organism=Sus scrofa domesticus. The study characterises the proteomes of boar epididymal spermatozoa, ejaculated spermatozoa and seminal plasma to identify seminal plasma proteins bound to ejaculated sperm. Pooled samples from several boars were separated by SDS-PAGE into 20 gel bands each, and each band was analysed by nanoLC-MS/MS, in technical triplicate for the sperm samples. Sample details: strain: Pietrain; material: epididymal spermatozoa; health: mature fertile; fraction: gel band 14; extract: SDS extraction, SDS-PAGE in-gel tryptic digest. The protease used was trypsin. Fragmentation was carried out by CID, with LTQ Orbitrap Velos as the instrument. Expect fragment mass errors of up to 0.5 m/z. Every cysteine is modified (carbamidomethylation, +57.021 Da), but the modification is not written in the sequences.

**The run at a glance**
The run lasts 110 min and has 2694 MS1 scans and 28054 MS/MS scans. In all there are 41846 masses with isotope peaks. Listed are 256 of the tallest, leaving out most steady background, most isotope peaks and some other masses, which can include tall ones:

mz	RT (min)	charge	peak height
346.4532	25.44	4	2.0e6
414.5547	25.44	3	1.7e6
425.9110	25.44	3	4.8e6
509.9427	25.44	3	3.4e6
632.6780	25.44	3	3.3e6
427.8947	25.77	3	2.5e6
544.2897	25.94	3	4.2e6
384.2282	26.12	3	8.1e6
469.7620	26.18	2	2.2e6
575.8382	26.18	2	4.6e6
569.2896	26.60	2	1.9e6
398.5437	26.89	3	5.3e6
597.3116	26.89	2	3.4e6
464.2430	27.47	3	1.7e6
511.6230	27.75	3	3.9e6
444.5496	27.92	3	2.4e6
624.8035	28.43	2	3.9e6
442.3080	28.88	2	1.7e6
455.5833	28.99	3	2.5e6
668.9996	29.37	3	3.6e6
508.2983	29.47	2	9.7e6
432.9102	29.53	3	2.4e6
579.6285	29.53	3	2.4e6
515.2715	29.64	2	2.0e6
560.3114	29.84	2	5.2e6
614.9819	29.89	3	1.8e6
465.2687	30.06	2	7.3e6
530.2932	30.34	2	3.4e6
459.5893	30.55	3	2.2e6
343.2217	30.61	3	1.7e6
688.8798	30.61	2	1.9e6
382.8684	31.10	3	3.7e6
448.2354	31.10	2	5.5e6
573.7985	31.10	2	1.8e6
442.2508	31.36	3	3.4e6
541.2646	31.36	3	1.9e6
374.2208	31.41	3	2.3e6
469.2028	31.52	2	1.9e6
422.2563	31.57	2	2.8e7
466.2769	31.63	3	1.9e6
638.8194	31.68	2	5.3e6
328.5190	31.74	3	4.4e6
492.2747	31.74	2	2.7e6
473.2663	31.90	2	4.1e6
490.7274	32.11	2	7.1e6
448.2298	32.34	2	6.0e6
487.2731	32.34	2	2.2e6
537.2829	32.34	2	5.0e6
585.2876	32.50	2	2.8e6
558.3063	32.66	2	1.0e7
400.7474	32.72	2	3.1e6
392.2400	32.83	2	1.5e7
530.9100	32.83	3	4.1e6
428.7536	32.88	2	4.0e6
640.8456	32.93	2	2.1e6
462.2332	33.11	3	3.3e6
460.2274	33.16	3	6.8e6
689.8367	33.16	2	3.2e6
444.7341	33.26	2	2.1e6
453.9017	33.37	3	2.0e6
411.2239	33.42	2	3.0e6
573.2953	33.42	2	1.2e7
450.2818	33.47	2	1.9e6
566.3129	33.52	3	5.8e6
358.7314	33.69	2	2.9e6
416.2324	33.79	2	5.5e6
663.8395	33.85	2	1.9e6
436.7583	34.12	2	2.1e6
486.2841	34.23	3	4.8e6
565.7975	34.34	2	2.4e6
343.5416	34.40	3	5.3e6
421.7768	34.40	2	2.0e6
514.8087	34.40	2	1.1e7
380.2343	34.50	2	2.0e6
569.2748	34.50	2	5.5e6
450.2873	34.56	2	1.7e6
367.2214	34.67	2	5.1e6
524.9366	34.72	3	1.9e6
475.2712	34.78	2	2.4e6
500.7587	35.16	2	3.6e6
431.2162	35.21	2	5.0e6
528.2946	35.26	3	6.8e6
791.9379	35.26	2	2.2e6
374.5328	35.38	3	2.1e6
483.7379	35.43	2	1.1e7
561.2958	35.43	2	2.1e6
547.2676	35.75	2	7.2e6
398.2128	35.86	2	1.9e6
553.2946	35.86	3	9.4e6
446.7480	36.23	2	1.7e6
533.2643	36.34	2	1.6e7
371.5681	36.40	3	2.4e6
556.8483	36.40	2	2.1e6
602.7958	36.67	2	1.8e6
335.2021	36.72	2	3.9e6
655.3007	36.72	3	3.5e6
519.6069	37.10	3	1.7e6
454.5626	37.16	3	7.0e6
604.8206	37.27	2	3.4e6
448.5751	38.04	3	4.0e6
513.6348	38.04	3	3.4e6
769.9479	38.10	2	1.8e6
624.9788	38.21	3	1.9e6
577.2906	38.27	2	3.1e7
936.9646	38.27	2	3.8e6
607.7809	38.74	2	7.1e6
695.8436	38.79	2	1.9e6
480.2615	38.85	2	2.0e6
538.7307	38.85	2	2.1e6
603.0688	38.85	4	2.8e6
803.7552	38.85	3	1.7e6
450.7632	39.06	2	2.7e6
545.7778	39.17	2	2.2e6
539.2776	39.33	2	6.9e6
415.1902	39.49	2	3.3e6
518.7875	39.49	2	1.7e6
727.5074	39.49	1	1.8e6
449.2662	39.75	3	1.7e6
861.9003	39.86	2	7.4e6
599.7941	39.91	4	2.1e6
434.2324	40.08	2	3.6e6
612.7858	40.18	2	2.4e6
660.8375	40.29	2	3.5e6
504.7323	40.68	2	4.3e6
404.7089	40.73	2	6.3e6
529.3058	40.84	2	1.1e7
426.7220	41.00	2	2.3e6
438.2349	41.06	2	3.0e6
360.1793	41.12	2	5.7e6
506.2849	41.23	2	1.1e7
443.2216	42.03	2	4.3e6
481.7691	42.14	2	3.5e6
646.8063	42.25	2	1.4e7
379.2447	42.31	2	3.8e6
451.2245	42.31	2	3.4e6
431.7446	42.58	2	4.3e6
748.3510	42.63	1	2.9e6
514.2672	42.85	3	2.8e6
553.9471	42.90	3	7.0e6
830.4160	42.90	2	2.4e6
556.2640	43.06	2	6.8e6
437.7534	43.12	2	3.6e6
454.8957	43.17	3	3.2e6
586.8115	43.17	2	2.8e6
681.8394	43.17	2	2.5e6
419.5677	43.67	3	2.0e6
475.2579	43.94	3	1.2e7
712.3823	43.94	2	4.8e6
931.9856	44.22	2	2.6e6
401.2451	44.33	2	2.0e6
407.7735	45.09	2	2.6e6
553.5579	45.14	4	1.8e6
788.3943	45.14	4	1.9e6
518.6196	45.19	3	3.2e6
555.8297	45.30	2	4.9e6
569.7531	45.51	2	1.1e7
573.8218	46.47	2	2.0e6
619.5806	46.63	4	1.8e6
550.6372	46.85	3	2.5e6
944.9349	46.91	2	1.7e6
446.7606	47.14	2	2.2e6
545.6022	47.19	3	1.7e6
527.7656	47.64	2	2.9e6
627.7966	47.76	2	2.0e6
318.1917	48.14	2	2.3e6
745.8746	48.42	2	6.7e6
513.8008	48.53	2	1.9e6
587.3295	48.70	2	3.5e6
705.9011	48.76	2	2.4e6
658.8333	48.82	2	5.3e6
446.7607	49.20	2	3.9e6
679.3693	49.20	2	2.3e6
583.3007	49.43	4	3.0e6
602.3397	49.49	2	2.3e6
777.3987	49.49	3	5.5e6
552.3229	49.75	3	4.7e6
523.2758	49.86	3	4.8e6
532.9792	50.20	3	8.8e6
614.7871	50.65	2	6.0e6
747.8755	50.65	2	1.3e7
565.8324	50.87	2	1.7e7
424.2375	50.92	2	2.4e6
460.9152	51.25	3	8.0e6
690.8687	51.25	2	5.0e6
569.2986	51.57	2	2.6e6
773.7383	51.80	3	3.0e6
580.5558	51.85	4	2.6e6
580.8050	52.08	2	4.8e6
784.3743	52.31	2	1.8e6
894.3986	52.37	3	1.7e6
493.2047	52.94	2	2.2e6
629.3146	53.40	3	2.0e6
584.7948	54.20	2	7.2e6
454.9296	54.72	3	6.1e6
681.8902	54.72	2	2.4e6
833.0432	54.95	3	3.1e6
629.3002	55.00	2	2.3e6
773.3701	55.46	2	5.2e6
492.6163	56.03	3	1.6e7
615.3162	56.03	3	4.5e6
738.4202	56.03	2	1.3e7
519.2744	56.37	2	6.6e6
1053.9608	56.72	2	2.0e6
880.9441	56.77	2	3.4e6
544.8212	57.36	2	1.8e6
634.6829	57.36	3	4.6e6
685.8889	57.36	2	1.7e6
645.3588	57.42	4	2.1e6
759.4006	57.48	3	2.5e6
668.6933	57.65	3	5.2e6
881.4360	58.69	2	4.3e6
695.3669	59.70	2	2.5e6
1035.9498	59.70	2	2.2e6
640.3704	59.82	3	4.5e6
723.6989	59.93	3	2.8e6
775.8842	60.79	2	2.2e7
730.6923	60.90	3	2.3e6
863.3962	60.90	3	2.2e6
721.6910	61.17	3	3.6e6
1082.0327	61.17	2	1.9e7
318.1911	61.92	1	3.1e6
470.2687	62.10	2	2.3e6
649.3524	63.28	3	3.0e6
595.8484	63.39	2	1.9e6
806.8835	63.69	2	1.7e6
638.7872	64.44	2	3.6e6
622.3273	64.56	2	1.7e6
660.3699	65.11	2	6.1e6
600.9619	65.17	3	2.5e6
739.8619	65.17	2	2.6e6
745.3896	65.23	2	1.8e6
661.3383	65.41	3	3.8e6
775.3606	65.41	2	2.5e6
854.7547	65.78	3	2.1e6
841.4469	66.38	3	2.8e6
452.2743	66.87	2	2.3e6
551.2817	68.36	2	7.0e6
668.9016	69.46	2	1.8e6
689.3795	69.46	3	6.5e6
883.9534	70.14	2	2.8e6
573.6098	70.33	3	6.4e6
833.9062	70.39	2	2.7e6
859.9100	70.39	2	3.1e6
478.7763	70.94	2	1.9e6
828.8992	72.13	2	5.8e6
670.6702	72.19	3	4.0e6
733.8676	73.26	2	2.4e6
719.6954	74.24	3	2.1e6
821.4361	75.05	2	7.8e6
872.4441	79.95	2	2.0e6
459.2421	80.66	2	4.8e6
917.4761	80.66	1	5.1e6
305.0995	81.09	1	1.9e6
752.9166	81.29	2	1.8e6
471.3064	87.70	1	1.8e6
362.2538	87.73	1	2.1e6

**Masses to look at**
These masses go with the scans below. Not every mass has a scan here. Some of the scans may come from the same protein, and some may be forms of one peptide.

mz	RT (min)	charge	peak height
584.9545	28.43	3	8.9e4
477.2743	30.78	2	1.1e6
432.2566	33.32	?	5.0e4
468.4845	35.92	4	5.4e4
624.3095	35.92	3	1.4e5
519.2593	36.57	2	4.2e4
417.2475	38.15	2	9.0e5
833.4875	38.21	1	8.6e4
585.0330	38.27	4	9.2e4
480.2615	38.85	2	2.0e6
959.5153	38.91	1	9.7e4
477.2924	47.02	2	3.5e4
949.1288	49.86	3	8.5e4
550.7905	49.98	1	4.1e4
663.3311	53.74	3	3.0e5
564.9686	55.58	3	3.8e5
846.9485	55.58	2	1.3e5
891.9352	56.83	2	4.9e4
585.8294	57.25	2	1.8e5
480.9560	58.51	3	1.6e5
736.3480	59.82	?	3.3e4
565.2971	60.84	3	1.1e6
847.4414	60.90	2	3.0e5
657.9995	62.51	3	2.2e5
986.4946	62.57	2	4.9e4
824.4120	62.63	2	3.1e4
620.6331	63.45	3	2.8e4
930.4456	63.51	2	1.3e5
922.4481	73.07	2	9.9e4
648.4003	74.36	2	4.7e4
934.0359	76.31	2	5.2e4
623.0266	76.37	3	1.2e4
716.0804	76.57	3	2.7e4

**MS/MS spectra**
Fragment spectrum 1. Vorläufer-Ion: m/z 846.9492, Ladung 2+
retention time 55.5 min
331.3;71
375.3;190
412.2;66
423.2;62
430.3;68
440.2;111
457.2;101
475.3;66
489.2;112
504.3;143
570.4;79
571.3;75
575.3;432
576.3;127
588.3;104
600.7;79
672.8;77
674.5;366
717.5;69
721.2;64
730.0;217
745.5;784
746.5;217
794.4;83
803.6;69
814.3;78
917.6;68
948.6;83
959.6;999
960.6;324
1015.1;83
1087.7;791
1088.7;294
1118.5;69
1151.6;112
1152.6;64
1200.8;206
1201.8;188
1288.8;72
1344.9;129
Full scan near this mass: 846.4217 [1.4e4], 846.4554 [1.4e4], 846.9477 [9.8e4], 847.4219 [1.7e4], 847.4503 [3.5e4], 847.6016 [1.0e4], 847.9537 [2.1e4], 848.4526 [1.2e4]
Candidates:
#1 SFNGSLKDVAVAELSR (confidence 0.99)
Source protein: Ribosyldihydronicotinamide dehydrogenase [quinone] (A0A480SMN7)
Fragment assignments: y3 375.3, y4 504.3, y5 575.3, y6 674.5, y7 745.5, y9 959.6, y10 1087.7, y11 1200.8, y13 1344.9, y14^2 730.0, y15^2 803.6, b9 948.6, y15-H2O^2 794.4, b3-H2O 331.3, b5-H2O 475.3, b6-H2O 588.3, b7-NH3 717.5, y5 iso1 576.3, y7 iso1 746.5, y9 iso1 960.6, y10 iso1 1088.7, y11 iso1 1201.8

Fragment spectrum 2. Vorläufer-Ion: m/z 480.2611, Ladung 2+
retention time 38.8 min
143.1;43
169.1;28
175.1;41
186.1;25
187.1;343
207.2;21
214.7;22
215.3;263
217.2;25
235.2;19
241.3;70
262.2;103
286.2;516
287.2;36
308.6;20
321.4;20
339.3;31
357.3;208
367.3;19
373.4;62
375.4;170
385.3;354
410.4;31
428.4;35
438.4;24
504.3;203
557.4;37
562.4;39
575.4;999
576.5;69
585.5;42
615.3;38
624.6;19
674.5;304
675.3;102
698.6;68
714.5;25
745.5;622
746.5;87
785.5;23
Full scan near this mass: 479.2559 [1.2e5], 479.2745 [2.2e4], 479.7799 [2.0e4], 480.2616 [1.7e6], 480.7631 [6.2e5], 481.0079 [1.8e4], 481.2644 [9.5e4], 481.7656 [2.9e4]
Compared with scan 1, the neutral mass is about 733.38 Da lighter. Recurring here: scan 1's y3, y4, y5, y6 and y7. Shifted by that mass: scan 1's b9 to 215.3 (b2 here).
Candidates:
#1 DVAVAELSR (confidence 0.99)
Source protein: Ribosyldihydronicotinamide dehydrogenase [quinone] (A0A480SMN7)
Fragment assignments: y1 175.1, y2 262.2, y3 375.4, y4 504.3, y5 575.4, y6 674.5, y7 745.5, y7^2 373.4, b2 215.3, b3 286.2, b4 385.3, b6 585.5, b7 698.6, b8 785.5, b4-H2O 367.3, b5-H2O 438.4, a2 187.1, a5 428.4, y3-H2O or a4 357.3, y5 iso1 576.5, y7 iso1 746.5

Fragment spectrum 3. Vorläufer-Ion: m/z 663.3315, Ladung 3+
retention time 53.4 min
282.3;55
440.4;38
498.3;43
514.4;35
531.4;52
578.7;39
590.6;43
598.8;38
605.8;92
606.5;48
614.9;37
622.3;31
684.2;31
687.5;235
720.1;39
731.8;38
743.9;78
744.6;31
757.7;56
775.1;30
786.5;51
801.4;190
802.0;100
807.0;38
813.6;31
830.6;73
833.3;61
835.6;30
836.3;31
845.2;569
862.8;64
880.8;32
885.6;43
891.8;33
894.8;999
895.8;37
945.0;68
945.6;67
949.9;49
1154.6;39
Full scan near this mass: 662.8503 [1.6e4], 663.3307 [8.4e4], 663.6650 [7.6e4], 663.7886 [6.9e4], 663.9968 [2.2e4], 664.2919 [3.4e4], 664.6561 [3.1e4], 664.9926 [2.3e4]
Candidates:
#1 VTVSDLYAM(+15.99)GFEPSATRK (confidence 0.90)
Source protein: Ribosyldihydronicotinamide dehydrogenase [quinone] (A0A480SMN7)
Fragment assignments: y11^2 605.8, y12^2 687.5, y13^2 743.9, y14^2 801.4, y15^2 845.2, y16^2 894.8, y17^2 945.0

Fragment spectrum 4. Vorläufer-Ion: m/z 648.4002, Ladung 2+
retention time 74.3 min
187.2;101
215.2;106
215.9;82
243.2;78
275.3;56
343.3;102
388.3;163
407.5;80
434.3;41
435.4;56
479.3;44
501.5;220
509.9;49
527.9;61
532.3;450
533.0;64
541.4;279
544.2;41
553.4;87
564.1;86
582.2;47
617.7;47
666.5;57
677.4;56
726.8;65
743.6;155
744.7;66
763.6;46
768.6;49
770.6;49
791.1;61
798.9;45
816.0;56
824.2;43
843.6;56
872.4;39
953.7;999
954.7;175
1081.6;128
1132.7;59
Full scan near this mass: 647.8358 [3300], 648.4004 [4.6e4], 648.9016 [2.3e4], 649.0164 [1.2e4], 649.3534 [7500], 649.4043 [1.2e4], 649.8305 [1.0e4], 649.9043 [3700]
Candidates:
#1 TLQPILEILQK (confidence 0.99)
Source protein: Uncharacterized protein (A0A8D1MJ21)
Fragment assignments: y2 275.3, y3 388.3, y4 501.5, y6 743.6, y8 953.7, y9 1081.6, y9^2 541.4, b2 215.2, b3 343.3, b5 553.4, b6 666.5, y9-H2O^2 532.3, b10-NH3 1132.7, a2 187.2, y6 iso1 744.7, y8 iso1 954.7

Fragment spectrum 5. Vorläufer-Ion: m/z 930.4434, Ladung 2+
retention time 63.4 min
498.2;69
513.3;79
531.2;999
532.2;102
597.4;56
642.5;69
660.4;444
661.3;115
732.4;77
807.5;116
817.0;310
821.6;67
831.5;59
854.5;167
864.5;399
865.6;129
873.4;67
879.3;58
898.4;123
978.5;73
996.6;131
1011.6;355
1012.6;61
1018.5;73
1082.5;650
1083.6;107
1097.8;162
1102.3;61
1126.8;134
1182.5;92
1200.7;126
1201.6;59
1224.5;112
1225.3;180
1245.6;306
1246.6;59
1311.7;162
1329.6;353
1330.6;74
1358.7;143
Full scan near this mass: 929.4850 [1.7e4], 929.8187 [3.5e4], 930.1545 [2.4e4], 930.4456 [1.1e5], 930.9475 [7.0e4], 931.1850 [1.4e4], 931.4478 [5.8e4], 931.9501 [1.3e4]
Candidates:
#1 VTVSDLYAM(+15.99)GFEPSATR (confidence 0.99)
Source protein: Ribosyldihydronicotinamide dehydrogenase [quinone] (A0A480SMN7)
Fragment assignments: y5 531.2, y6 660.4, y7 807.5, y8 864.5, y9 1011.6, y10 1082.5, y11 1245.6, y12 1358.7, b9 996.6, b11 1200.7, b12 1329.6, y5-H2O 513.3, y6-H2O 642.5, b6-H2O 597.4, b8-H2O 831.5, b9-H2O 978.5, b12-H2O 1311.7, y5 iso1 532.2, y6 iso1 661.3, y8 iso1 865.6, y9 iso1 1012.6, y10 iso1 1083.6, b11 iso1 1201.6, y11 iso1 1246.6, b12 iso1 1330.6

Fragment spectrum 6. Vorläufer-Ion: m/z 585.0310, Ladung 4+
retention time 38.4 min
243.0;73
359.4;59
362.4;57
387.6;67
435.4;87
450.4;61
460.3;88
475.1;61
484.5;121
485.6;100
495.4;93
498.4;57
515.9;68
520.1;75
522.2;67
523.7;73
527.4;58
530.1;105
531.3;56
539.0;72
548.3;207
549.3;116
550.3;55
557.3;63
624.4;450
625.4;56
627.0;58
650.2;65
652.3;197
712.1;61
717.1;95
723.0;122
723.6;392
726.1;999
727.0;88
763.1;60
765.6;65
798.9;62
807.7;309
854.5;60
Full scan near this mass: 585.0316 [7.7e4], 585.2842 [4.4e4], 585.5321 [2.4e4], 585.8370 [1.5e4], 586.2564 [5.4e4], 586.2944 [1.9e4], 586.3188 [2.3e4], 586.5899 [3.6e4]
Candidates:
#1 KLHLSPEHCSN(+0.98)FYVEQYGK (confidence 0.35)
#2 KLHLSPEHCSNFYVEQYGK picked at isotope +1 (confidence 0.30)
Source protein: Nucleoside diphosphate kinase homolog 5 (NME5, A0A4X1V592), if the peptide is right
Fragment assignments (top candidate): y4 495.4, y5 624.4, y6 723.6, b12^2 726.1, b13^2 807.7, y5 iso1 625.4

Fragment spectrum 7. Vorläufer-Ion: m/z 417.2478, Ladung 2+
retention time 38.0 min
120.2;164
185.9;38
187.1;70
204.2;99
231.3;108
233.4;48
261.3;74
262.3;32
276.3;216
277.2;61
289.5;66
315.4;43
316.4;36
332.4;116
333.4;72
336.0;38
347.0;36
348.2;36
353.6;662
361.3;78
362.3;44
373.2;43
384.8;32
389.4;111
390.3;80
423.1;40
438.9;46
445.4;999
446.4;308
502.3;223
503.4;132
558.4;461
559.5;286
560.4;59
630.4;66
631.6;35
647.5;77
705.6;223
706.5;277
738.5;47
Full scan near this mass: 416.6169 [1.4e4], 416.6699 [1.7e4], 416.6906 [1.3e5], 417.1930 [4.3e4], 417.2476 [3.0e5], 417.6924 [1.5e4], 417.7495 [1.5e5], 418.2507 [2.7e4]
Candidates:
#1 GAFILQGK (confidence 0.99)
Source protein: IZUMO family member 3 (IZUMO3, F1SP77)
Fragment assignments: y2 204.2, y3 332.4, y4 445.4, y5 558.4, y6 705.6, y6^2 353.6, b3 276.3, b4 389.4, b5 502.3, b6 630.4, y2-NH3 187.1, y3-NH3 315.4, F immonium 120.2, y4 iso1 446.4, b6 iso1 631.6

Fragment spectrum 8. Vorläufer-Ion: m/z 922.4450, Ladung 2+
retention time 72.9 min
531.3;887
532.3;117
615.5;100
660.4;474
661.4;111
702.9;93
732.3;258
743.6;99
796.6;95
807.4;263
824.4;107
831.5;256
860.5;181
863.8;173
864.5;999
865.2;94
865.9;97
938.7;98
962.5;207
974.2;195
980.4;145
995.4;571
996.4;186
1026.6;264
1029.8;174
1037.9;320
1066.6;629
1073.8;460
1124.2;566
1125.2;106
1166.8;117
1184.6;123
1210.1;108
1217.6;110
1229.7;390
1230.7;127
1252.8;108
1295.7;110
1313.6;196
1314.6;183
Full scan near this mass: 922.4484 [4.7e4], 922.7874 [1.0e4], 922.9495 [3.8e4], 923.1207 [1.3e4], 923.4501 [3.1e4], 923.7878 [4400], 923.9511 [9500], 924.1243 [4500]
Compared with scan 5, this peptide measures about 16.00 Da lighter. Recurring here: that scan's y5, y6, y7 and y8. Moved by the same mass: that scan's b9 to 980.4, b11 to 1184.6, b12 to 1313.6, y9 to 995.4, y10 to 1066.6.
Candidates:
#1 VTVSDLYAMGFEPSATR (confidence 0.90)
Source protein: Ribosyldihydronicotinamide dehydrogenase [quinone] (A0A480SMN7)
Fragment assignments: y5 531.3, y6 660.4, y7 807.4, y8 864.5, y9 995.4, y10 1066.6, y11 1229.7, b9 980.4, b11 1184.6, b12 1313.6, b8-H2O 831.5, b9-H2O 962.5, b12-H2O 1295.7, b6 or y11^2 615.5, y5 iso1 532.3, y6 iso1 661.4, y9 iso1 996.4, y11 iso1 1230.7, b12 iso1 1314.6

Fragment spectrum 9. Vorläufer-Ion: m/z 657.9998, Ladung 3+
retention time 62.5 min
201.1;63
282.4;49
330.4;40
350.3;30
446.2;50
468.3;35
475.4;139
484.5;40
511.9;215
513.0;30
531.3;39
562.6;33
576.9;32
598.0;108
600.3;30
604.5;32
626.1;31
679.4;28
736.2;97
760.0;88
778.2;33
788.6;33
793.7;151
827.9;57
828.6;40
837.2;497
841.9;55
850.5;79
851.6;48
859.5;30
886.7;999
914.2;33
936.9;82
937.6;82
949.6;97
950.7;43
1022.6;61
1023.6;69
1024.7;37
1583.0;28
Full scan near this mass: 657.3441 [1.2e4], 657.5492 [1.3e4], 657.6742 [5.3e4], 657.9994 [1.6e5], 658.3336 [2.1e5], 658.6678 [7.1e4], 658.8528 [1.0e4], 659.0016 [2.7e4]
Compared with scan 3, the neutral mass is about 16.00 Da lighter. Shifted by that mass, divided by the ion's charge: scan 3's y11^2 to 598.0, y12^2 to 679.4, y13^2 to 736.2, y14^2 to 793.7, y15^2 to 837.2.
Candidates:
#1 VTVSDLYAMGFEPSATRK (confidence 0.99)
Source protein: Ribosyldihydronicotinamide dehydrogenase [quinone] (A0A480SMN7)
Fragment assignments: y4 475.4, y6^2 330.4, y7 788.6, y8^2 468.3, y11^2 598.0, y12^2 679.4, y13^2 736.2, y14^2 793.7, y15^2 837.2, y16^2 886.7, y17^2 936.9, b2 201.1, b7 778.2, y15-H2O^2 827.9

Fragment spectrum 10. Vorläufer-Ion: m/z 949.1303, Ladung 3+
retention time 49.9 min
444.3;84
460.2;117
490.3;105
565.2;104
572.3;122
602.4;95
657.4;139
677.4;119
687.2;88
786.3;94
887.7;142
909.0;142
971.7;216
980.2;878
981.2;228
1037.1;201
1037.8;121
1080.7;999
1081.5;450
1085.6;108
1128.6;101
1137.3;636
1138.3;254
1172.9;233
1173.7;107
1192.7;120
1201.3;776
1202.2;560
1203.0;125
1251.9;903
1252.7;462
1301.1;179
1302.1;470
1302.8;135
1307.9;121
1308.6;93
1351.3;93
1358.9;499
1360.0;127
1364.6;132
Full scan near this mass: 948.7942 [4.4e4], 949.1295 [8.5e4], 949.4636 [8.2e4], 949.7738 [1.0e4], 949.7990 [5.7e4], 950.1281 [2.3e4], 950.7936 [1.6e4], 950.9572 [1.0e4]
Candidates:
#1 KDVTGALSNPSFFNYGVESHEAYRR picked at isotope +1 (confidence 0.98)
Source protein: Ribosyldihydronicotinamide dehydrogenase [quinone] (A0A480SMN7)
Fragment assignments: y4 565.2, y10^2 602.4, y14^2 887.7, y16^2 980.2, y17^2 1037.1, y18^2 1080.7, y19^2 1137.3, y20^2 1172.9, y21^2 1201.3, y22^2 1251.9, y23^2 1301.1, y24^2 1358.9, b4 444.3, b6 572.3, b13 1364.6, y5-NH3 677.4, a7 657.4

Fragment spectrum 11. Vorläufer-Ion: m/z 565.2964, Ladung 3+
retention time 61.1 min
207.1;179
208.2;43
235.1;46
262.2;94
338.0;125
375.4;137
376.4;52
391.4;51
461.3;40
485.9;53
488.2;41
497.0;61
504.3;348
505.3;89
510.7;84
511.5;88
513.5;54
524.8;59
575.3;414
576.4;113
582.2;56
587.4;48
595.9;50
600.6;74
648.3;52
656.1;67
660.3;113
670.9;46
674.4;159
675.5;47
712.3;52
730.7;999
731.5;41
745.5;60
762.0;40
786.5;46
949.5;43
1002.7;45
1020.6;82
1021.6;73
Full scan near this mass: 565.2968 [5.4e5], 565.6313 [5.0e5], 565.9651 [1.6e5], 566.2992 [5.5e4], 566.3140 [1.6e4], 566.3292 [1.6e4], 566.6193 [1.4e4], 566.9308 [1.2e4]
Compared with scan 1, this peptide measures about 0.98 Da heavier. The peaks in common include that scan's y3, y4, y5, y6 and y7.
Candidates:
#1 SFN(+0.98)GSLKDVAVAELSR (confidence 0.90)
Source protein: Ribosyldihydronicotinamide dehydrogenase [quinone] (A0A480SMN7)
Fragment assignments: y2 262.2, y3 375.4, y4 504.3, y5 575.3, y6 674.4, y6^2 338.0, y7 745.5, y14^2 730.7, b2 235.1, b9 949.5, b10 1020.6, b10^2 510.7, b12^2 595.9, b13^2 660.3, a2 207.1, y4 iso1 505.3, y5 iso1 576.4, y6 iso1 675.5

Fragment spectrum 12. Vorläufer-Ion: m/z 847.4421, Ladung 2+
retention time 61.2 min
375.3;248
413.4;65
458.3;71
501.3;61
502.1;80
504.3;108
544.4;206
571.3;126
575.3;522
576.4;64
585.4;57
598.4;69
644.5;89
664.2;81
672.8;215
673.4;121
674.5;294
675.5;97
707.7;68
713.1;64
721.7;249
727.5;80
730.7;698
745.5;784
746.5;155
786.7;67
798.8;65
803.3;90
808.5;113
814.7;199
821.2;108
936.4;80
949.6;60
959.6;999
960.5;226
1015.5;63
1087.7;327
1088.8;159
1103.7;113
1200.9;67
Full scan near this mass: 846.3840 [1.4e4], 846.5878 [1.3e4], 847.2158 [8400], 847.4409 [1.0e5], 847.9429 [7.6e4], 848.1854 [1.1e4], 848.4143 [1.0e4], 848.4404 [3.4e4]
The same neutral mass as scan 11, at another charge and at about the same time. Shared peaks include that scan's b9, y3, y4, y5, y6, y7 and y14^2.
Candidates:
#1 SFN(+0.98)GSLKDVAVAELSR (confidence 0.95)
Source protein: Ribosyldihydronicotinamide dehydrogenase [quinone] (A0A480SMN7)
Fragment assignments: y3 375.3, y4 504.3, y5 575.3, y6 674.5, y7 745.5, y9 959.6, y10 1087.7, y10^2 544.4, y11 1200.9, y12^2 644.5, y13^2 672.8, y14^2 730.7, b9 949.6, y7-H2O 727.5, y5 iso1 576.4, y6 iso1 675.5, y7 iso1 746.5, y9 iso1 960.5, y10 iso1 1088.8

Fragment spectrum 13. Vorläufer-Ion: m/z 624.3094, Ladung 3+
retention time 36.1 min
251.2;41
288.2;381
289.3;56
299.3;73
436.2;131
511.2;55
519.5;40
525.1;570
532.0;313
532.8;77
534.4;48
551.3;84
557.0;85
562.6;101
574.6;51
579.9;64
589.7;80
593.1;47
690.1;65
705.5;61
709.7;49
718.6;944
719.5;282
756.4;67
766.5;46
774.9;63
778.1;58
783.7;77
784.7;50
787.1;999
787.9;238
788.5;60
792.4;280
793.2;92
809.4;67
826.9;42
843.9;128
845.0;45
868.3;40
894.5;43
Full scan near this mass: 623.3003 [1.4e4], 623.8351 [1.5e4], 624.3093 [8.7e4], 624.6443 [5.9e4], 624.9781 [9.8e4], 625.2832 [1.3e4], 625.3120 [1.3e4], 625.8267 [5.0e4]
Candidates:
#1 NALHGSNDFAAAEREIR (confidence 0.99)
Source protein: Nucleoside diphosphate kinase homolog 5 (NME5, A0A4X1V592)
Fragment assignments: y2 288.2, y9^2 532.0, y10^2 589.7, y12^2 690.1, y13^2 718.6, y14^2 787.1, y14^3 525.1, y15^2 843.9, y15^3 562.6, b3 299.3, b4 436.2, b8 809.4, b15^2 792.4, y6-NH3 756.4, y15-H2O^3 or y15-NH3^3 557.0

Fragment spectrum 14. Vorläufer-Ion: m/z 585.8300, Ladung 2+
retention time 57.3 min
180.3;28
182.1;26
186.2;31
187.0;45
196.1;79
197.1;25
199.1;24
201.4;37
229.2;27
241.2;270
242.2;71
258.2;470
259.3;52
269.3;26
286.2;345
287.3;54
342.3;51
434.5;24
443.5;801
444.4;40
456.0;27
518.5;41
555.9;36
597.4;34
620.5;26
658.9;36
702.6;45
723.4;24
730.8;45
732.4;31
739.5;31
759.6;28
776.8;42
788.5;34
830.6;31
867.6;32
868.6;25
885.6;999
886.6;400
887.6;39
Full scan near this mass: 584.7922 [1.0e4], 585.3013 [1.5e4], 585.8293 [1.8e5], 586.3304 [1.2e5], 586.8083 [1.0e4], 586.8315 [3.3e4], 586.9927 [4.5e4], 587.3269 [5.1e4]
Candidates:
#1 WVPTLGELQK (confidence 0.90)
Source protein: Golgi associated RAB2 interactor family member 5B (A0A4X1UEF3)
Fragment assignments: y7 788.5, y8 885.6, y8^2 443.5, b2 286.2, b5 597.4, y8-H2O 867.6, a2 258.2, y8 iso1 886.6

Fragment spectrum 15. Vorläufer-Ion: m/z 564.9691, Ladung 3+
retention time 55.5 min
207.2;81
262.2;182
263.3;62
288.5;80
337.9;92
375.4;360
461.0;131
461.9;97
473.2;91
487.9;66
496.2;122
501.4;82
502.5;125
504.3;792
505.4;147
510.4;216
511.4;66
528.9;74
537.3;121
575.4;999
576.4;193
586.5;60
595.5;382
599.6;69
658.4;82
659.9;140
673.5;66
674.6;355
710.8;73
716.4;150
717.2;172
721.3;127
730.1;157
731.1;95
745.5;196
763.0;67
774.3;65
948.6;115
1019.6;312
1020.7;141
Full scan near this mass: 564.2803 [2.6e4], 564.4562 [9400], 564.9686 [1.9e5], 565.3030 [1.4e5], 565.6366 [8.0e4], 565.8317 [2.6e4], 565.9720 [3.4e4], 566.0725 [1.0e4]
Same neutral mass as scan 1, at another charge and at about the same time. Recurring here: scan 1's b9, y3, y4, y5, y6, y7 and y14^2.
Candidates:
#1 SFNGSLKDVAVAELSR (confidence 0.90)
Source protein: Ribosyldihydronicotinamide dehydrogenase [quinone] (A0A480SMN7)
Fragment assignments: y2 262.2, y3 375.4, y4 504.3, y5 575.4, y5^2 288.5, y6 674.6, y6^2 337.9, y7 745.5, y14^2 730.1, b9 948.6, b10 1019.6, b10^2 510.4, b12^2 595.5, b13^2 659.9, b10-H2O^2 501.4, b12-H2O^2 586.5, a2 207.2, b7-H2O or b14^2 716.4, y4 iso1 505.4, y5 iso1 576.4, b10 iso1 1020.7

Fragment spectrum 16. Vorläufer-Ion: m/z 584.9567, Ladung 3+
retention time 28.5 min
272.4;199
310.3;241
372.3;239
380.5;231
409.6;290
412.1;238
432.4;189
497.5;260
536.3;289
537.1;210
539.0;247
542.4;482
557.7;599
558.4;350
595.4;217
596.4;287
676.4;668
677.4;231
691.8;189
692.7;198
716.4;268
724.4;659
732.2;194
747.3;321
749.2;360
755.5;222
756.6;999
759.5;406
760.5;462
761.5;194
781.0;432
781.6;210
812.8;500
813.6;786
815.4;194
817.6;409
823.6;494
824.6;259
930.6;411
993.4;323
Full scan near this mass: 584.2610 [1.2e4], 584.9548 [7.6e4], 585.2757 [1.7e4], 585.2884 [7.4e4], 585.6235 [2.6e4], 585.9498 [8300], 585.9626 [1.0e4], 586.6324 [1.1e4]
Candidates:
#1 KLEELM(+15.99)GIM(+15.99)DEKER (confidence 0.99)
Source protein: IZUMO family member 3 (IZUMO3, F1SP77)
Fragment assignments: y3 432.4, y5 676.4, y6 823.6, y8 993.4, y8^2 497.5, y11^2 691.8, y12^2 756.6, y13^2 812.8, y13^3 542.4, b6 760.5, b7 817.6, b7^2 409.6, b8 930.6, b5-H2O 595.4, b5-NH3 596.4, b12-H2O^2 716.4, b13-H2O^2 781.0, y5 iso1 677.4, b6 iso1 761.5, y6 iso1 824.6

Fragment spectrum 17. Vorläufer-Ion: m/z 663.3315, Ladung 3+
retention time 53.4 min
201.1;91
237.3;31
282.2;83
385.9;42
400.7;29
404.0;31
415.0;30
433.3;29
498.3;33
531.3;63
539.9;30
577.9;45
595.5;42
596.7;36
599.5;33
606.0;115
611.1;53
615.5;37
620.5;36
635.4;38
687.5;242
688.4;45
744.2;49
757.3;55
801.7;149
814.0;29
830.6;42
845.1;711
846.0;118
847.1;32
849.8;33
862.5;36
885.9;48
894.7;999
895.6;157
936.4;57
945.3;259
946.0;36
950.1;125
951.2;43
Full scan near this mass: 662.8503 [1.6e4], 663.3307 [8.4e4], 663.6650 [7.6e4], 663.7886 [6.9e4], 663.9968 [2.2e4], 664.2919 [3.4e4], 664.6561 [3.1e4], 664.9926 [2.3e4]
Same precursor as scan 3 and at about the same time. The peaks in common include that scan's y11^2, y12^2, y13^2, y14^2, y15^2, y16^2 and y17^2.
Candidates:
#1 VTVSDLYAM(+15.99)GFEPSATRK (confidence 0.99)
Source protein: Ribosyldihydronicotinamide dehydrogenase [quinone] (A0A480SMN7)
Fragment assignments: y11^2 606.0, y12^2 687.5, y13^2 744.2, y14^2 801.7, y15^2 845.1, y16^2 894.7, y17^2 945.3, b2 201.1, b6 615.5, b14^2 757.3, b3-H2O 282.2

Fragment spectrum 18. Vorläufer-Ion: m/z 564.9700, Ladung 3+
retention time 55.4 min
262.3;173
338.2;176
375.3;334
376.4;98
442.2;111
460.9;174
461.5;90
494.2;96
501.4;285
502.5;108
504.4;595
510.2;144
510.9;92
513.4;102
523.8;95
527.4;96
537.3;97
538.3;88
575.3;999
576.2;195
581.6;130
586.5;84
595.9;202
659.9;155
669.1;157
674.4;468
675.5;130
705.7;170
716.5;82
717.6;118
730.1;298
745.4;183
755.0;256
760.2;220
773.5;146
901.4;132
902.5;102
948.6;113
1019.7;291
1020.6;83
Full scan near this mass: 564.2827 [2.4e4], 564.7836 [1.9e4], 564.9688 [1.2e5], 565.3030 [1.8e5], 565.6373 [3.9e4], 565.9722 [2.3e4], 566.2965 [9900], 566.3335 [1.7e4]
Same precursor as scan 15 and at about the same time. Recurring here: that scan's b13^2, y2, y3, y4, y5, y6, y7 and y14^2.
Candidates:
#1 SFNGSLKDVAVAELSR (confidence 0.99)
Source protein: Ribosyldihydronicotinamide dehydrogenase [quinone] (A0A480SMN7)
Fragment assignments: y2 262.3, y3 375.3, y4 504.4, y5 575.3, y6 674.4, y7 745.4, y14^2 730.1, b9 948.6, b10 1019.7, b13^2 659.9, b15^2 760.2, b10-H2O^2 501.4, b12-H2O^2 586.5, b14^2 or b7-H2O 716.5, y3 iso1 376.4, y5 iso1 576.2, y6 iso1 675.5, b10 iso1 1020.6

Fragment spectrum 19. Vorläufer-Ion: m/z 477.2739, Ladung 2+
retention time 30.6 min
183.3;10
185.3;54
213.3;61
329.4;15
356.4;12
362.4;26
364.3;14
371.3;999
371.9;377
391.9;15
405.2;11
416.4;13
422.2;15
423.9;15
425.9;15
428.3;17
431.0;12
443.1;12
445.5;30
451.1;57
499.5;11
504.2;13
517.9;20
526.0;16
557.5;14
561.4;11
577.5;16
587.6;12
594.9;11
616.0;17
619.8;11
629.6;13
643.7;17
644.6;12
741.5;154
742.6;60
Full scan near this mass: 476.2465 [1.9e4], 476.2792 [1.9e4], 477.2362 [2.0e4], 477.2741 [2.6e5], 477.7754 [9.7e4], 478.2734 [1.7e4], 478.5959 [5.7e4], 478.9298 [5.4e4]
Candidates:
#1 LVPSEVPGR (confidence 0.65)
Source protein: IZUMO family member 3 (IZUMO3, F1SP77), if the peptide is right
Fragment assignments: y7 741.5, y7^2 371.3, b2 213.3, y7-H2O^2 362.4, a2 185.3, y7 iso1 742.6

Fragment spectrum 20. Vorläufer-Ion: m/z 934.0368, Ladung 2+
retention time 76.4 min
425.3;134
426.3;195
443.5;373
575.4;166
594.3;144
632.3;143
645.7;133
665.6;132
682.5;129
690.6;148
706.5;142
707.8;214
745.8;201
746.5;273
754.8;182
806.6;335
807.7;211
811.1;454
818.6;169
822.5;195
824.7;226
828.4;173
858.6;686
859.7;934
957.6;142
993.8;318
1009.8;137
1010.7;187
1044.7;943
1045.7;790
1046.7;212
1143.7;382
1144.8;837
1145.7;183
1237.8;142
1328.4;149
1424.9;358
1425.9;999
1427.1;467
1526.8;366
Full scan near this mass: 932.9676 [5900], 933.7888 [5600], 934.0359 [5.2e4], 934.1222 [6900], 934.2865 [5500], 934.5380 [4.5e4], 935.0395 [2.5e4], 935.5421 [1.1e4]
Candidates:
#1 NVQTPAIVSVLNSGNILK (confidence 0.90)
Source protein: Uncharacterized protein (A0A8D1MJ21)
Fragment assignments: y8 858.6, y9 957.6, y10 1044.7, y11 1143.7, y14 1424.9, b4 443.5, y16-H2O^2 818.6, b4-H2O 425.3, b4-NH3 426.3, b6-NH3 594.3, b7-H2O 706.5, b8-NH3 806.6, b8-NH3 iso1 807.7, y10 iso1 1045.7

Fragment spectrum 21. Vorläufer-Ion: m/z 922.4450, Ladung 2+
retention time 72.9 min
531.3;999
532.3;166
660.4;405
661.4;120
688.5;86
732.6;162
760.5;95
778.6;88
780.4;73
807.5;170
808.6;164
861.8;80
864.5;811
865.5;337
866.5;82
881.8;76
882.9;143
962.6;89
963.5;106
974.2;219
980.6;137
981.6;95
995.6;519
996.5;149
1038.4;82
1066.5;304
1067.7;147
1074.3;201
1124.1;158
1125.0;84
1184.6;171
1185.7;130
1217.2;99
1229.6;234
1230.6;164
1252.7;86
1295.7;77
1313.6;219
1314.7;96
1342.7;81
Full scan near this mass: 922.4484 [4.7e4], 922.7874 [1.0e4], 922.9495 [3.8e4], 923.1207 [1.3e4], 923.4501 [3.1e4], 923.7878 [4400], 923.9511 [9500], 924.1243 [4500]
Same precursor as scan 8 and at about the same time. Shared peaks include scan 8's b12, y5, y6, y7, y8, y9, y10 and y11.
Candidates:
#1 VTVSDLYAMGFEPSATR (confidence 0.99)
Source protein: Ribosyldihydronicotinamide dehydrogenase [quinone] (A0A480SMN7)
Fragment assignments: y5 531.3, y6 660.4, y7 807.5, y8 864.5, y9 995.6, y10 1066.5, y11 1229.6, y12 1342.7, b7 778.6, b9 980.6, b11 1184.6, b12 1313.6, b7-H2O 760.5, b9-H2O 962.6, b12-H2O 1295.7, y5 iso1 532.3, y6 iso1 661.4, y8 iso1 865.5, b9 iso1 981.6, y9 iso1 996.5, y10 iso1 1067.7, b11 iso1 1185.7, y11 iso1 1230.6, b12 iso1 1314.7

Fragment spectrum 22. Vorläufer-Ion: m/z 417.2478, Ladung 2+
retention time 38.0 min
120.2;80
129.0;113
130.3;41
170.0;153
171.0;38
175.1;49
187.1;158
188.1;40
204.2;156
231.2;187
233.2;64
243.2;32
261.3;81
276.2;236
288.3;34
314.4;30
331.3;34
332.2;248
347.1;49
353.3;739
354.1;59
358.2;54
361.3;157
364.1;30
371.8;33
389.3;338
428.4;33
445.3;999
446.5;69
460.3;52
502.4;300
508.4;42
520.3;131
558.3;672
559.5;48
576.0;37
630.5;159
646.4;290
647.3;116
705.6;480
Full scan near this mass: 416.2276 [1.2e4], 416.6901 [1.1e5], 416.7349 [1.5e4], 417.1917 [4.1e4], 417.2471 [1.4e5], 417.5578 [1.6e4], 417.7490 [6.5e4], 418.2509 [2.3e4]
The same precursor as scan 7 and at about the same time. Recurring here: that scan's b5, b6, y2, y3, y4, y5, y6 and y6^2.
Candidates:
#1 GAFILQGK (confidence 0.99)
Source protein: IZUMO family member 3 (IZUMO3, F1SP77)
Fragment assignments: y2 204.2, y3 332.2, y4 445.3, y5 558.3, y6 705.6, y6^2 353.3, b2 129.0, b3 276.2, b4 389.3, b5 502.4, b6 630.5, y2-NH3 187.1, y4-NH3 428.4, a4 361.3, F immonium 120.2, y4 iso1 446.5, y5 iso1 559.5

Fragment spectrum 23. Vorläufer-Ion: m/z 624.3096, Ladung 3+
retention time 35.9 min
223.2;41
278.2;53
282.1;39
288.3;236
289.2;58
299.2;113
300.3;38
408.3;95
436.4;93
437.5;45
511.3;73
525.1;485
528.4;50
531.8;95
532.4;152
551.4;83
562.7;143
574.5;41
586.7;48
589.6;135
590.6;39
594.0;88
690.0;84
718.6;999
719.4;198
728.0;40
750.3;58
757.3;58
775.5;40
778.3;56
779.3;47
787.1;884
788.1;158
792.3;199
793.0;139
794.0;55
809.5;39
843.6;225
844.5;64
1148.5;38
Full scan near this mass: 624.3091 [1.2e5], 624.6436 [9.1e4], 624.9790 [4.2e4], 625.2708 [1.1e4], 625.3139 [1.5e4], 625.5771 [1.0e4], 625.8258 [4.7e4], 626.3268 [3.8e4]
The same precursor as scan 13 and at about the same time. Recurring here: that scan's y9^2, y10^2, y12^2, y13^2, y14^2, y14^3, y15^2 and y15^3.
Candidates:
#1 NALHGSNDFAAAEREIR (confidence 0.99)
Source protein: Nucleoside diphosphate kinase homolog 5 (NME5, A0A4X1V592)
Fragment assignments: y2 288.3, y9^2 531.8, y10^2 589.6, y12^2 690.0, y13^2 718.6, y14^2 787.1, y14^3 525.1, y15^2 843.6, y15^3 562.7, b3 299.2, b4 436.4, b8 809.5, b14^2 728.0, b3-NH3 282.1, a4 408.3, b15^2 or b8-NH3 792.3

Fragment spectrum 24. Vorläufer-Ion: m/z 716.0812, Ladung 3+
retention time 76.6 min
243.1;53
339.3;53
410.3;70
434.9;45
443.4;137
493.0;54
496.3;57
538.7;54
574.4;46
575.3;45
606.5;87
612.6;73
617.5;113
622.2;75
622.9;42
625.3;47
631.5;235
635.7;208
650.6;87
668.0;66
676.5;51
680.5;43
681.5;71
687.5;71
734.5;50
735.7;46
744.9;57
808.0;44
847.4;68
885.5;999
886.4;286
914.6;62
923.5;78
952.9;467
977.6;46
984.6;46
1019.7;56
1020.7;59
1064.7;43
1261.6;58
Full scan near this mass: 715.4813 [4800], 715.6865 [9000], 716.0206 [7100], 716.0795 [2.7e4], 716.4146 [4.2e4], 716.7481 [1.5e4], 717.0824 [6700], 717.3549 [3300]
Against scan 14, the neutral mass is about 975.58 Da heavier. The peaks in common include scan 14's y8 and y8^2. Shifted by that mass: scan 14's b2 to 1261.6 (b11 here).
Candidates:
#1 LEPLQGPLKWVPTLGELQK (confidence 0.90)
Source protein: Golgi associated RAB2 interactor family member 5B (A0A4X1UEF3)
Fragment assignments: y5 574.4, y6 687.5, y8 885.5, y8^2 443.4, y9 984.6, y9^2 493.0, y15^2 847.4, y17^2 952.9, y17^3 635.7, b2 243.1, b11 1261.6, b11^2 631.5, y8 iso1 886.4

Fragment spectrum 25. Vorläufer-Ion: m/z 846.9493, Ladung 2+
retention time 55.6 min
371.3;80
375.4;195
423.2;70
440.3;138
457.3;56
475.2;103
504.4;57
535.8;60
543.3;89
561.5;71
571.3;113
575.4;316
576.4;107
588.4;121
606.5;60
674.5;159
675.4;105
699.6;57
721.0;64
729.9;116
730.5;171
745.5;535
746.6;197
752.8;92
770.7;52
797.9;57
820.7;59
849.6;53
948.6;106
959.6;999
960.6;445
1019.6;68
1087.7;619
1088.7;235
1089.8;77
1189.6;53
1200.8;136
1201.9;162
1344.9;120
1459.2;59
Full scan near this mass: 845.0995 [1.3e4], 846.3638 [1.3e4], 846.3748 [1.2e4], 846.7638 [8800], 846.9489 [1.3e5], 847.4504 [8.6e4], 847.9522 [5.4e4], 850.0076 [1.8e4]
Same precursor as scan 1 and at about the same time. The peaks in common include scan 1's y5, y6, y7, y9, y10, y11, y13 and y14^2.
Candidates:
#1 SFNGSLKDVAVAELSR (confidence 0.99)
Source protein: Ribosyldihydronicotinamide dehydrogenase [quinone] (A0A480SMN7)
Fragment assignments: y3 375.4, y4 504.4, y5 575.4, y6 674.5, y7 745.5, y9 959.6, y10 1087.7, y11 1200.8, y13 1344.9, y14^2 729.9, b6 606.5, b8 849.6, b9 948.6, b10 1019.6, b12 1189.6, y14-H2O^2 721.0, b6-H2O 588.4, b5-H2O or b9^2 475.2, y5 iso1 576.4, y7 iso1 746.6, y9 iso1 960.6, y10 iso1 1088.7

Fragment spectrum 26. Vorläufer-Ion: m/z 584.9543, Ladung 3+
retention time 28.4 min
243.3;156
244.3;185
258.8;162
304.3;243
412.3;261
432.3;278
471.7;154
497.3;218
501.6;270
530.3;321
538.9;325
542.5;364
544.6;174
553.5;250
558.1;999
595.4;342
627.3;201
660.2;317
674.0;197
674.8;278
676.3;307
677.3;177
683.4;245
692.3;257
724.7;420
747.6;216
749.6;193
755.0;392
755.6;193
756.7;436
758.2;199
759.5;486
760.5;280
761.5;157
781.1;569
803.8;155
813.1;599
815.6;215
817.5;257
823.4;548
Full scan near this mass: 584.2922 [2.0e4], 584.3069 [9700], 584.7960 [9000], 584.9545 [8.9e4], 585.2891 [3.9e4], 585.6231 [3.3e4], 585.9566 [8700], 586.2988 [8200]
Same precursor as scan 16 and at about the same time. Recurring here: that scan's b7, y3, y5, y6, y8^2, y12^2, y13^2 and y13^3.
Candidates:
#1 KLEELM(+15.99)GIM(+15.99)DEKER (confidence 0.99)
Source protein: IZUMO family member 3 (IZUMO3, F1SP77)
Fragment assignments: y2 304.3, y3 432.3, y5 676.3, y6 823.4, y6^2 412.3, y8^2 497.3, y10^2 627.3, y12^2 756.7, y13^2 813.1, y13^3 542.5, b7 817.5, y12-H2O^2 747.6, b5-H2O 595.4, b9-H2O^2 530.3, b13-H2O^2 781.1, y5 iso1 677.3

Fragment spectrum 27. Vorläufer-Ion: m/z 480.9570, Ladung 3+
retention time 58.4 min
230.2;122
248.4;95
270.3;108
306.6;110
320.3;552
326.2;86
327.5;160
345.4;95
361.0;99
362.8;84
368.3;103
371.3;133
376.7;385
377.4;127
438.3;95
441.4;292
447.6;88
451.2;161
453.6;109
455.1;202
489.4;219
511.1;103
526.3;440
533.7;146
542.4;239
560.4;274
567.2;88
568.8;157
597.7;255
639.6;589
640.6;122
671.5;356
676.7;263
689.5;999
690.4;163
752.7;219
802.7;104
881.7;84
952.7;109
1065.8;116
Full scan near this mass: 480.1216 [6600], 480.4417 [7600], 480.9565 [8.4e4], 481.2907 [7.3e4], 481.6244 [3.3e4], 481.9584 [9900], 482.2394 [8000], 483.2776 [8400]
Candidates:
#1 DPQGKIIAVFKPK (confidence 0.40)
Source protein: Phosphatidylinositol 4-kinase type 2 (PI4K2A, A0A4X1U7Y0), if the peptide is right
Fragment assignments: y6 689.5, y6^2 345.4, y7 802.7, b5 526.3, b6 639.6, b6^2 320.3, b7 752.7, b7^2 376.7, b6 iso1 640.6, y6 iso1 690.4

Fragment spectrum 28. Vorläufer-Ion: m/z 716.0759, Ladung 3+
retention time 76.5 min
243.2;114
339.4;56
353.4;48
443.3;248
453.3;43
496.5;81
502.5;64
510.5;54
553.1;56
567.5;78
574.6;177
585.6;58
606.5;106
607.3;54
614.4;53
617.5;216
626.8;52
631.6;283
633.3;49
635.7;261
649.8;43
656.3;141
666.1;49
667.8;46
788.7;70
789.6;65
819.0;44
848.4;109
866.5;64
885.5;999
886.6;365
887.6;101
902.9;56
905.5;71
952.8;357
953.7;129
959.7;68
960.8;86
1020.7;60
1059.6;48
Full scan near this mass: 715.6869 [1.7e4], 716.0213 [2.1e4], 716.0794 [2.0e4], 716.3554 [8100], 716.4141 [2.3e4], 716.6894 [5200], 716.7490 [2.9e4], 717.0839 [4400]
Same precursor as scan 24 and at about the same time. The peaks in common include that scan's b2, b11^2, y5, y8, y8^2, y17^2 and y17^3.
Candidates:
#1 LEPLQGPLKWVPTLGELQK (confidence 0.90)
Source protein: Golgi associated RAB2 interactor family member 5B (A0A4X1UEF3)
Fragment assignments: y5 574.6, y7 788.7, y8 885.5, y8^2 443.3, y17^2 952.8, y17^3 635.7, b2 243.2, b4 453.3, b8 848.4, b11^2 631.6, b9-NH3 959.7, y8 iso1 886.6

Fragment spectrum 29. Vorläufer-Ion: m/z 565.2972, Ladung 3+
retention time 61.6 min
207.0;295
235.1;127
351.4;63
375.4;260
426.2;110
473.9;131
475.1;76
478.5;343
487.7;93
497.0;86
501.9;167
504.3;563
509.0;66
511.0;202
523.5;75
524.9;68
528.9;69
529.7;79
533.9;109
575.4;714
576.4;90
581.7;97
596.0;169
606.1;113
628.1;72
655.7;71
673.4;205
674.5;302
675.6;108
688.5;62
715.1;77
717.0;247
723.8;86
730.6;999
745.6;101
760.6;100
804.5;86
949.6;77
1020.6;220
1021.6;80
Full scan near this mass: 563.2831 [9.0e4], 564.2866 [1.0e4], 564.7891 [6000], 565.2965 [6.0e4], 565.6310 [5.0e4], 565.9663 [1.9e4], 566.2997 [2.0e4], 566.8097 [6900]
Candidates:
#1 SFN(+0.98)GSLKDVAVAELSR (confidence 0.25)
Source protein: Ribosyldihydronicotinamide dehydrogenase [quinone] (A0A480SMN7), if the peptide is right
Fragment assignments: y3 375.4, y4 504.3, y5 575.4, y6 674.5, y7 745.6, y14^2 730.6, y14^3 487.7, b2 235.1, b8^2 426.2, b9 949.6, b10 1020.6, b10^2 511.0, b12^2 596.0, b14^2 717.0, b15^2 760.6, b10-H2O^2 501.9, y5 iso1 576.4, y6 iso1 675.6, b10 iso1 1021.6

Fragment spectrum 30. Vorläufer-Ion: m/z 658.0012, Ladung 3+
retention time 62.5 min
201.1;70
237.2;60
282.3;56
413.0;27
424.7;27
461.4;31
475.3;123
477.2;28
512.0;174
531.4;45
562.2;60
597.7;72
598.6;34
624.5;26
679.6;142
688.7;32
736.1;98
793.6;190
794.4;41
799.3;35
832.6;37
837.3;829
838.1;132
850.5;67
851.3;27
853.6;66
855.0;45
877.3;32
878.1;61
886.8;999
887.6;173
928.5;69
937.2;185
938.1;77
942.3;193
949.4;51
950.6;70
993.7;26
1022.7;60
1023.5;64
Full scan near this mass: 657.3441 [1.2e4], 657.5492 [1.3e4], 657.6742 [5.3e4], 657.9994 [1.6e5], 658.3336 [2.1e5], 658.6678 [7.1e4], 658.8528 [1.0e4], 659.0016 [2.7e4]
The same precursor as scan 9 and at about the same time. Shared peaks include that scan's y4, y11^2, y12^2, y13^2, y14^2, y15^2, y16^2 and y17^2.
Candidates:
#1 VTVSDLYAMGFEPSATRK (confidence 0.99)
Source protein: Ribosyldihydronicotinamide dehydrogenase [quinone] (A0A480SMN7)
Fragment assignments: y4 475.3, y11^2 597.7, y12^2 679.6, y13^2 736.1, y14^2 793.6, y15^2 837.3, y16^2 886.8, y17^2 937.2, b2 201.1

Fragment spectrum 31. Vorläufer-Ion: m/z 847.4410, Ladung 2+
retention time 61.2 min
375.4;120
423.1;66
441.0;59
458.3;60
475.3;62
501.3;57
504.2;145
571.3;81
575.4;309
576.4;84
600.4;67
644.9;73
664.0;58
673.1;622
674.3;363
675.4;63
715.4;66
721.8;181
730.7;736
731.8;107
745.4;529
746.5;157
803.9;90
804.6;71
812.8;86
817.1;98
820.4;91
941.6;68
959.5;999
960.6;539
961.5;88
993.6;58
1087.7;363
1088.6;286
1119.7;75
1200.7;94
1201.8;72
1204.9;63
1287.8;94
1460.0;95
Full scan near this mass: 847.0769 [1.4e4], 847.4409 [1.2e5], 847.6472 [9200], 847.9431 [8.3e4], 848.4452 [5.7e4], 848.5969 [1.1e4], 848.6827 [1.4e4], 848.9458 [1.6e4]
The same neutral mass as scan 11, at another charge and at about the same time. The peaks in common include that scan's y3, y4, y5, y7 and y14^2.
Candidates:
#1 SFN(+0.98)GSLKDVAVAELSR (confidence 0.95)
Source protein: Ribosyldihydronicotinamide dehydrogenase [quinone] (A0A480SMN7)
Fragment assignments: y3 375.4, y4 504.2, y5 575.4, y7 745.4, y8^2 423.1, y9 959.5, y10 1087.7, y11 1200.7, y12 1287.8, y13^2 673.1, y14 1460.0, y14^2 730.7, y15^2 803.9, b9^2 475.3, b11 1119.7, y9-H2O 941.6, y13-H2O^2 664.0, y5 iso1 576.4, y7 iso1 746.5, y9 iso1 960.6, y10 iso1 1088.6, y11 iso1 1201.8

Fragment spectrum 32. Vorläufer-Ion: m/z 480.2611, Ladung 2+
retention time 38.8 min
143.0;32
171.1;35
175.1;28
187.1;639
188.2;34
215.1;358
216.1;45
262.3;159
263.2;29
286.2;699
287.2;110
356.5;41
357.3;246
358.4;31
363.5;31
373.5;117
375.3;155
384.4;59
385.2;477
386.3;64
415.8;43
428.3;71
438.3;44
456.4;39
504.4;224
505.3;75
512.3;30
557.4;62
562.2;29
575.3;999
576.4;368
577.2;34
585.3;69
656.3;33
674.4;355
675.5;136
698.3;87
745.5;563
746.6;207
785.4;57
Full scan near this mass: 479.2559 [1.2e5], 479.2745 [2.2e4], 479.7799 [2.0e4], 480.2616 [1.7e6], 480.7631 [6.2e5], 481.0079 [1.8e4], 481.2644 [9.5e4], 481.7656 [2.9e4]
The same precursor as scan 2 and at about the same time. Shared peaks include scan 2's y1, y2, y3, y4, y5, y6, y7 and y7^2.
Candidates:
#1 DVAVAELSR (confidence 0.99)
Source protein: Ribosyldihydronicotinamide dehydrogenase [quinone] (A0A480SMN7)
Fragment assignments: y1 175.1, y2 262.3, y3 375.3, y4 504.4, y5 575.3, y6 674.4, y7 745.5, y7^2 373.5, b2 215.1, b3 286.2, b4 385.2, b5 456.4, b6 585.3, b7 698.3, b8 785.4, y6-H2O 656.3, b5-H2O 438.3, a2 187.1, a5 428.3, y3-H2O or a4 357.3, b4 iso1 386.3, y4 iso1 505.3, y5 iso1 576.4, y6 iso1 675.5, y7 iso1 746.6

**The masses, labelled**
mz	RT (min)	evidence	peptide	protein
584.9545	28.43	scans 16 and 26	KLEELM(+15.99)GIM(+15.99)DEKER	IZUMO3
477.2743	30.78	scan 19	LVPSEVPGR (uncertain)	IZUMO3, if the peptide is right
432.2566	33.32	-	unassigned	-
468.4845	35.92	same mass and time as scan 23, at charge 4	NALHGSNDFAAAEREIR	NME5
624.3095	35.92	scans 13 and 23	NALHGSNDFAAAEREIR	NME5
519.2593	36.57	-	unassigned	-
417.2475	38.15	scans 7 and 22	GAFILQGK	IZUMO3
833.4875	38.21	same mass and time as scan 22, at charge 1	GAFILQGK	IZUMO3
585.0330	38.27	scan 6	KLHLSPEHCSN(+0.98)FYVEQYGK (only a guess)	NME5, if the peptide is right
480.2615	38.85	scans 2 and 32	DVAVAELSR	Ribosyldihydronicotinamide dehydrogenase [quinone] (A0A480SMN7)
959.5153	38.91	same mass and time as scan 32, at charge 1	DVAVAELSR	Ribosyldihydronicotinamide dehydrogenase [quinone] (A0A480SMN7)
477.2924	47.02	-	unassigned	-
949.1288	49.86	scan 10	KDVTGALSNPSFFNYGVESHEAYRR picked at isotope +1	Ribosyldihydronicotinamide dehydrogenase [quinone] (A0A480SMN7)
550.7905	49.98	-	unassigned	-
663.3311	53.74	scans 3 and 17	VTVSDLYAM(+15.99)GFEPSATRK	Ribosyldihydronicotinamide dehydrogenase [quinone] (A0A480SMN7)
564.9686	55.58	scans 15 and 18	SFNGSLKDVAVAELSR	Ribosyldihydronicotinamide dehydrogenase [quinone] (A0A480SMN7)
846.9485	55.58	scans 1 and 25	SFNGSLKDVAVAELSR	Ribosyldihydronicotinamide dehydrogenase [quinone] (A0A480SMN7)
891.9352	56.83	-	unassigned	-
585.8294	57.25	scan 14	WVPTLGELQK	Golgi associated RAB2 interactor family member 5B (A0A4X1UEF3)
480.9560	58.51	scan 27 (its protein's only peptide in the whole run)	DPQGKIIAVFKPK (only a guess)	PI4K2A, if the peptide is right (rests on one peptide)
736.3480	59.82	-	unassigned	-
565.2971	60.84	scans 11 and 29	SFN(+0.98)GSLKDVAVAELSR	Ribosyldihydronicotinamide dehydrogenase [quinone] (A0A480SMN7)
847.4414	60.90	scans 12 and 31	SFN(+0.98)GSLKDVAVAELSR	Ribosyldihydronicotinamide dehydrogenase [quinone] (A0A480SMN7)
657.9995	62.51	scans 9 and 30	VTVSDLYAMGFEPSATRK	Ribosyldihydronicotinamide dehydrogenase [quinone] (A0A480SMN7)
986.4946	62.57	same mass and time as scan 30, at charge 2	VTVSDLYAMGFEPSATRK	Ribosyldihydronicotinamide dehydrogenase [quinone] (A0A480SMN7)
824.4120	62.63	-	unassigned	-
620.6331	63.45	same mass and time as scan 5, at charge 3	VTVSDLYAM(+15.99)GFEPSATR	Ribosyldihydronicotinamide dehydrogenase [quinone] (A0A480SMN7)
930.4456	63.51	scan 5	VTVSDLYAM(+15.99)GFEPSATR	Ribosyldihydronicotinamide dehydrogenase [quinone] (A0A480SMN7)
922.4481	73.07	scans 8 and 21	VTVSDLYAMGFEPSATR	Ribosyldihydronicotinamide dehydrogenase [quinone] (A0A480SMN7)
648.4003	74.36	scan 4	TLQPILEILQK	Uncharacterized protein (A0A8D1MJ21)
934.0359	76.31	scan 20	NVQTPAIVSVLNSGNILK	Uncharacterized protein (A0A8D1MJ21)
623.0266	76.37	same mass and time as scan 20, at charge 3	NVQTPAIVSVLNSGNILK	Uncharacterized protein (A0A8D1MJ21)
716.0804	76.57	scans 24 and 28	LEPLQGPLKWVPTLGELQK	Golgi associated RAB2 interactor family member 5B (A0A4X1UEF3)

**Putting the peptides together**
- Scans 1, 2, 3, 5, 8, 9, 10, 11, 12, 15, 17, 18, 21, 25, 30, 31 and 32: 5 peptides of Ribosyldihydronicotinamide dehydrogenase [quinone] (A0A480SMN7). These scans cover residues 17-32 and 37-78 of its 231 residues. Scan 29 may belong here too.
- Scans 4 and 20: 2 peptides of Uncharacterized protein (A0A8D1MJ21). These scans cover residues 117-134 and 216-226 of its 243 residues.
- Scans 7, 16, 22 and 26: 2 peptides of IZUMO family member 3 (IZUMO3, F1SP77). These scans cover residues 167-174 and 285-298 of its 304 residues. Scan 19 may belong here too.
- Scans 14, 24 and 28: 2 peptides of Golgi associated RAB2 interactor family member 5B (A0A4X1UEF3). These scans cover residues 10-28 of its 892 residues.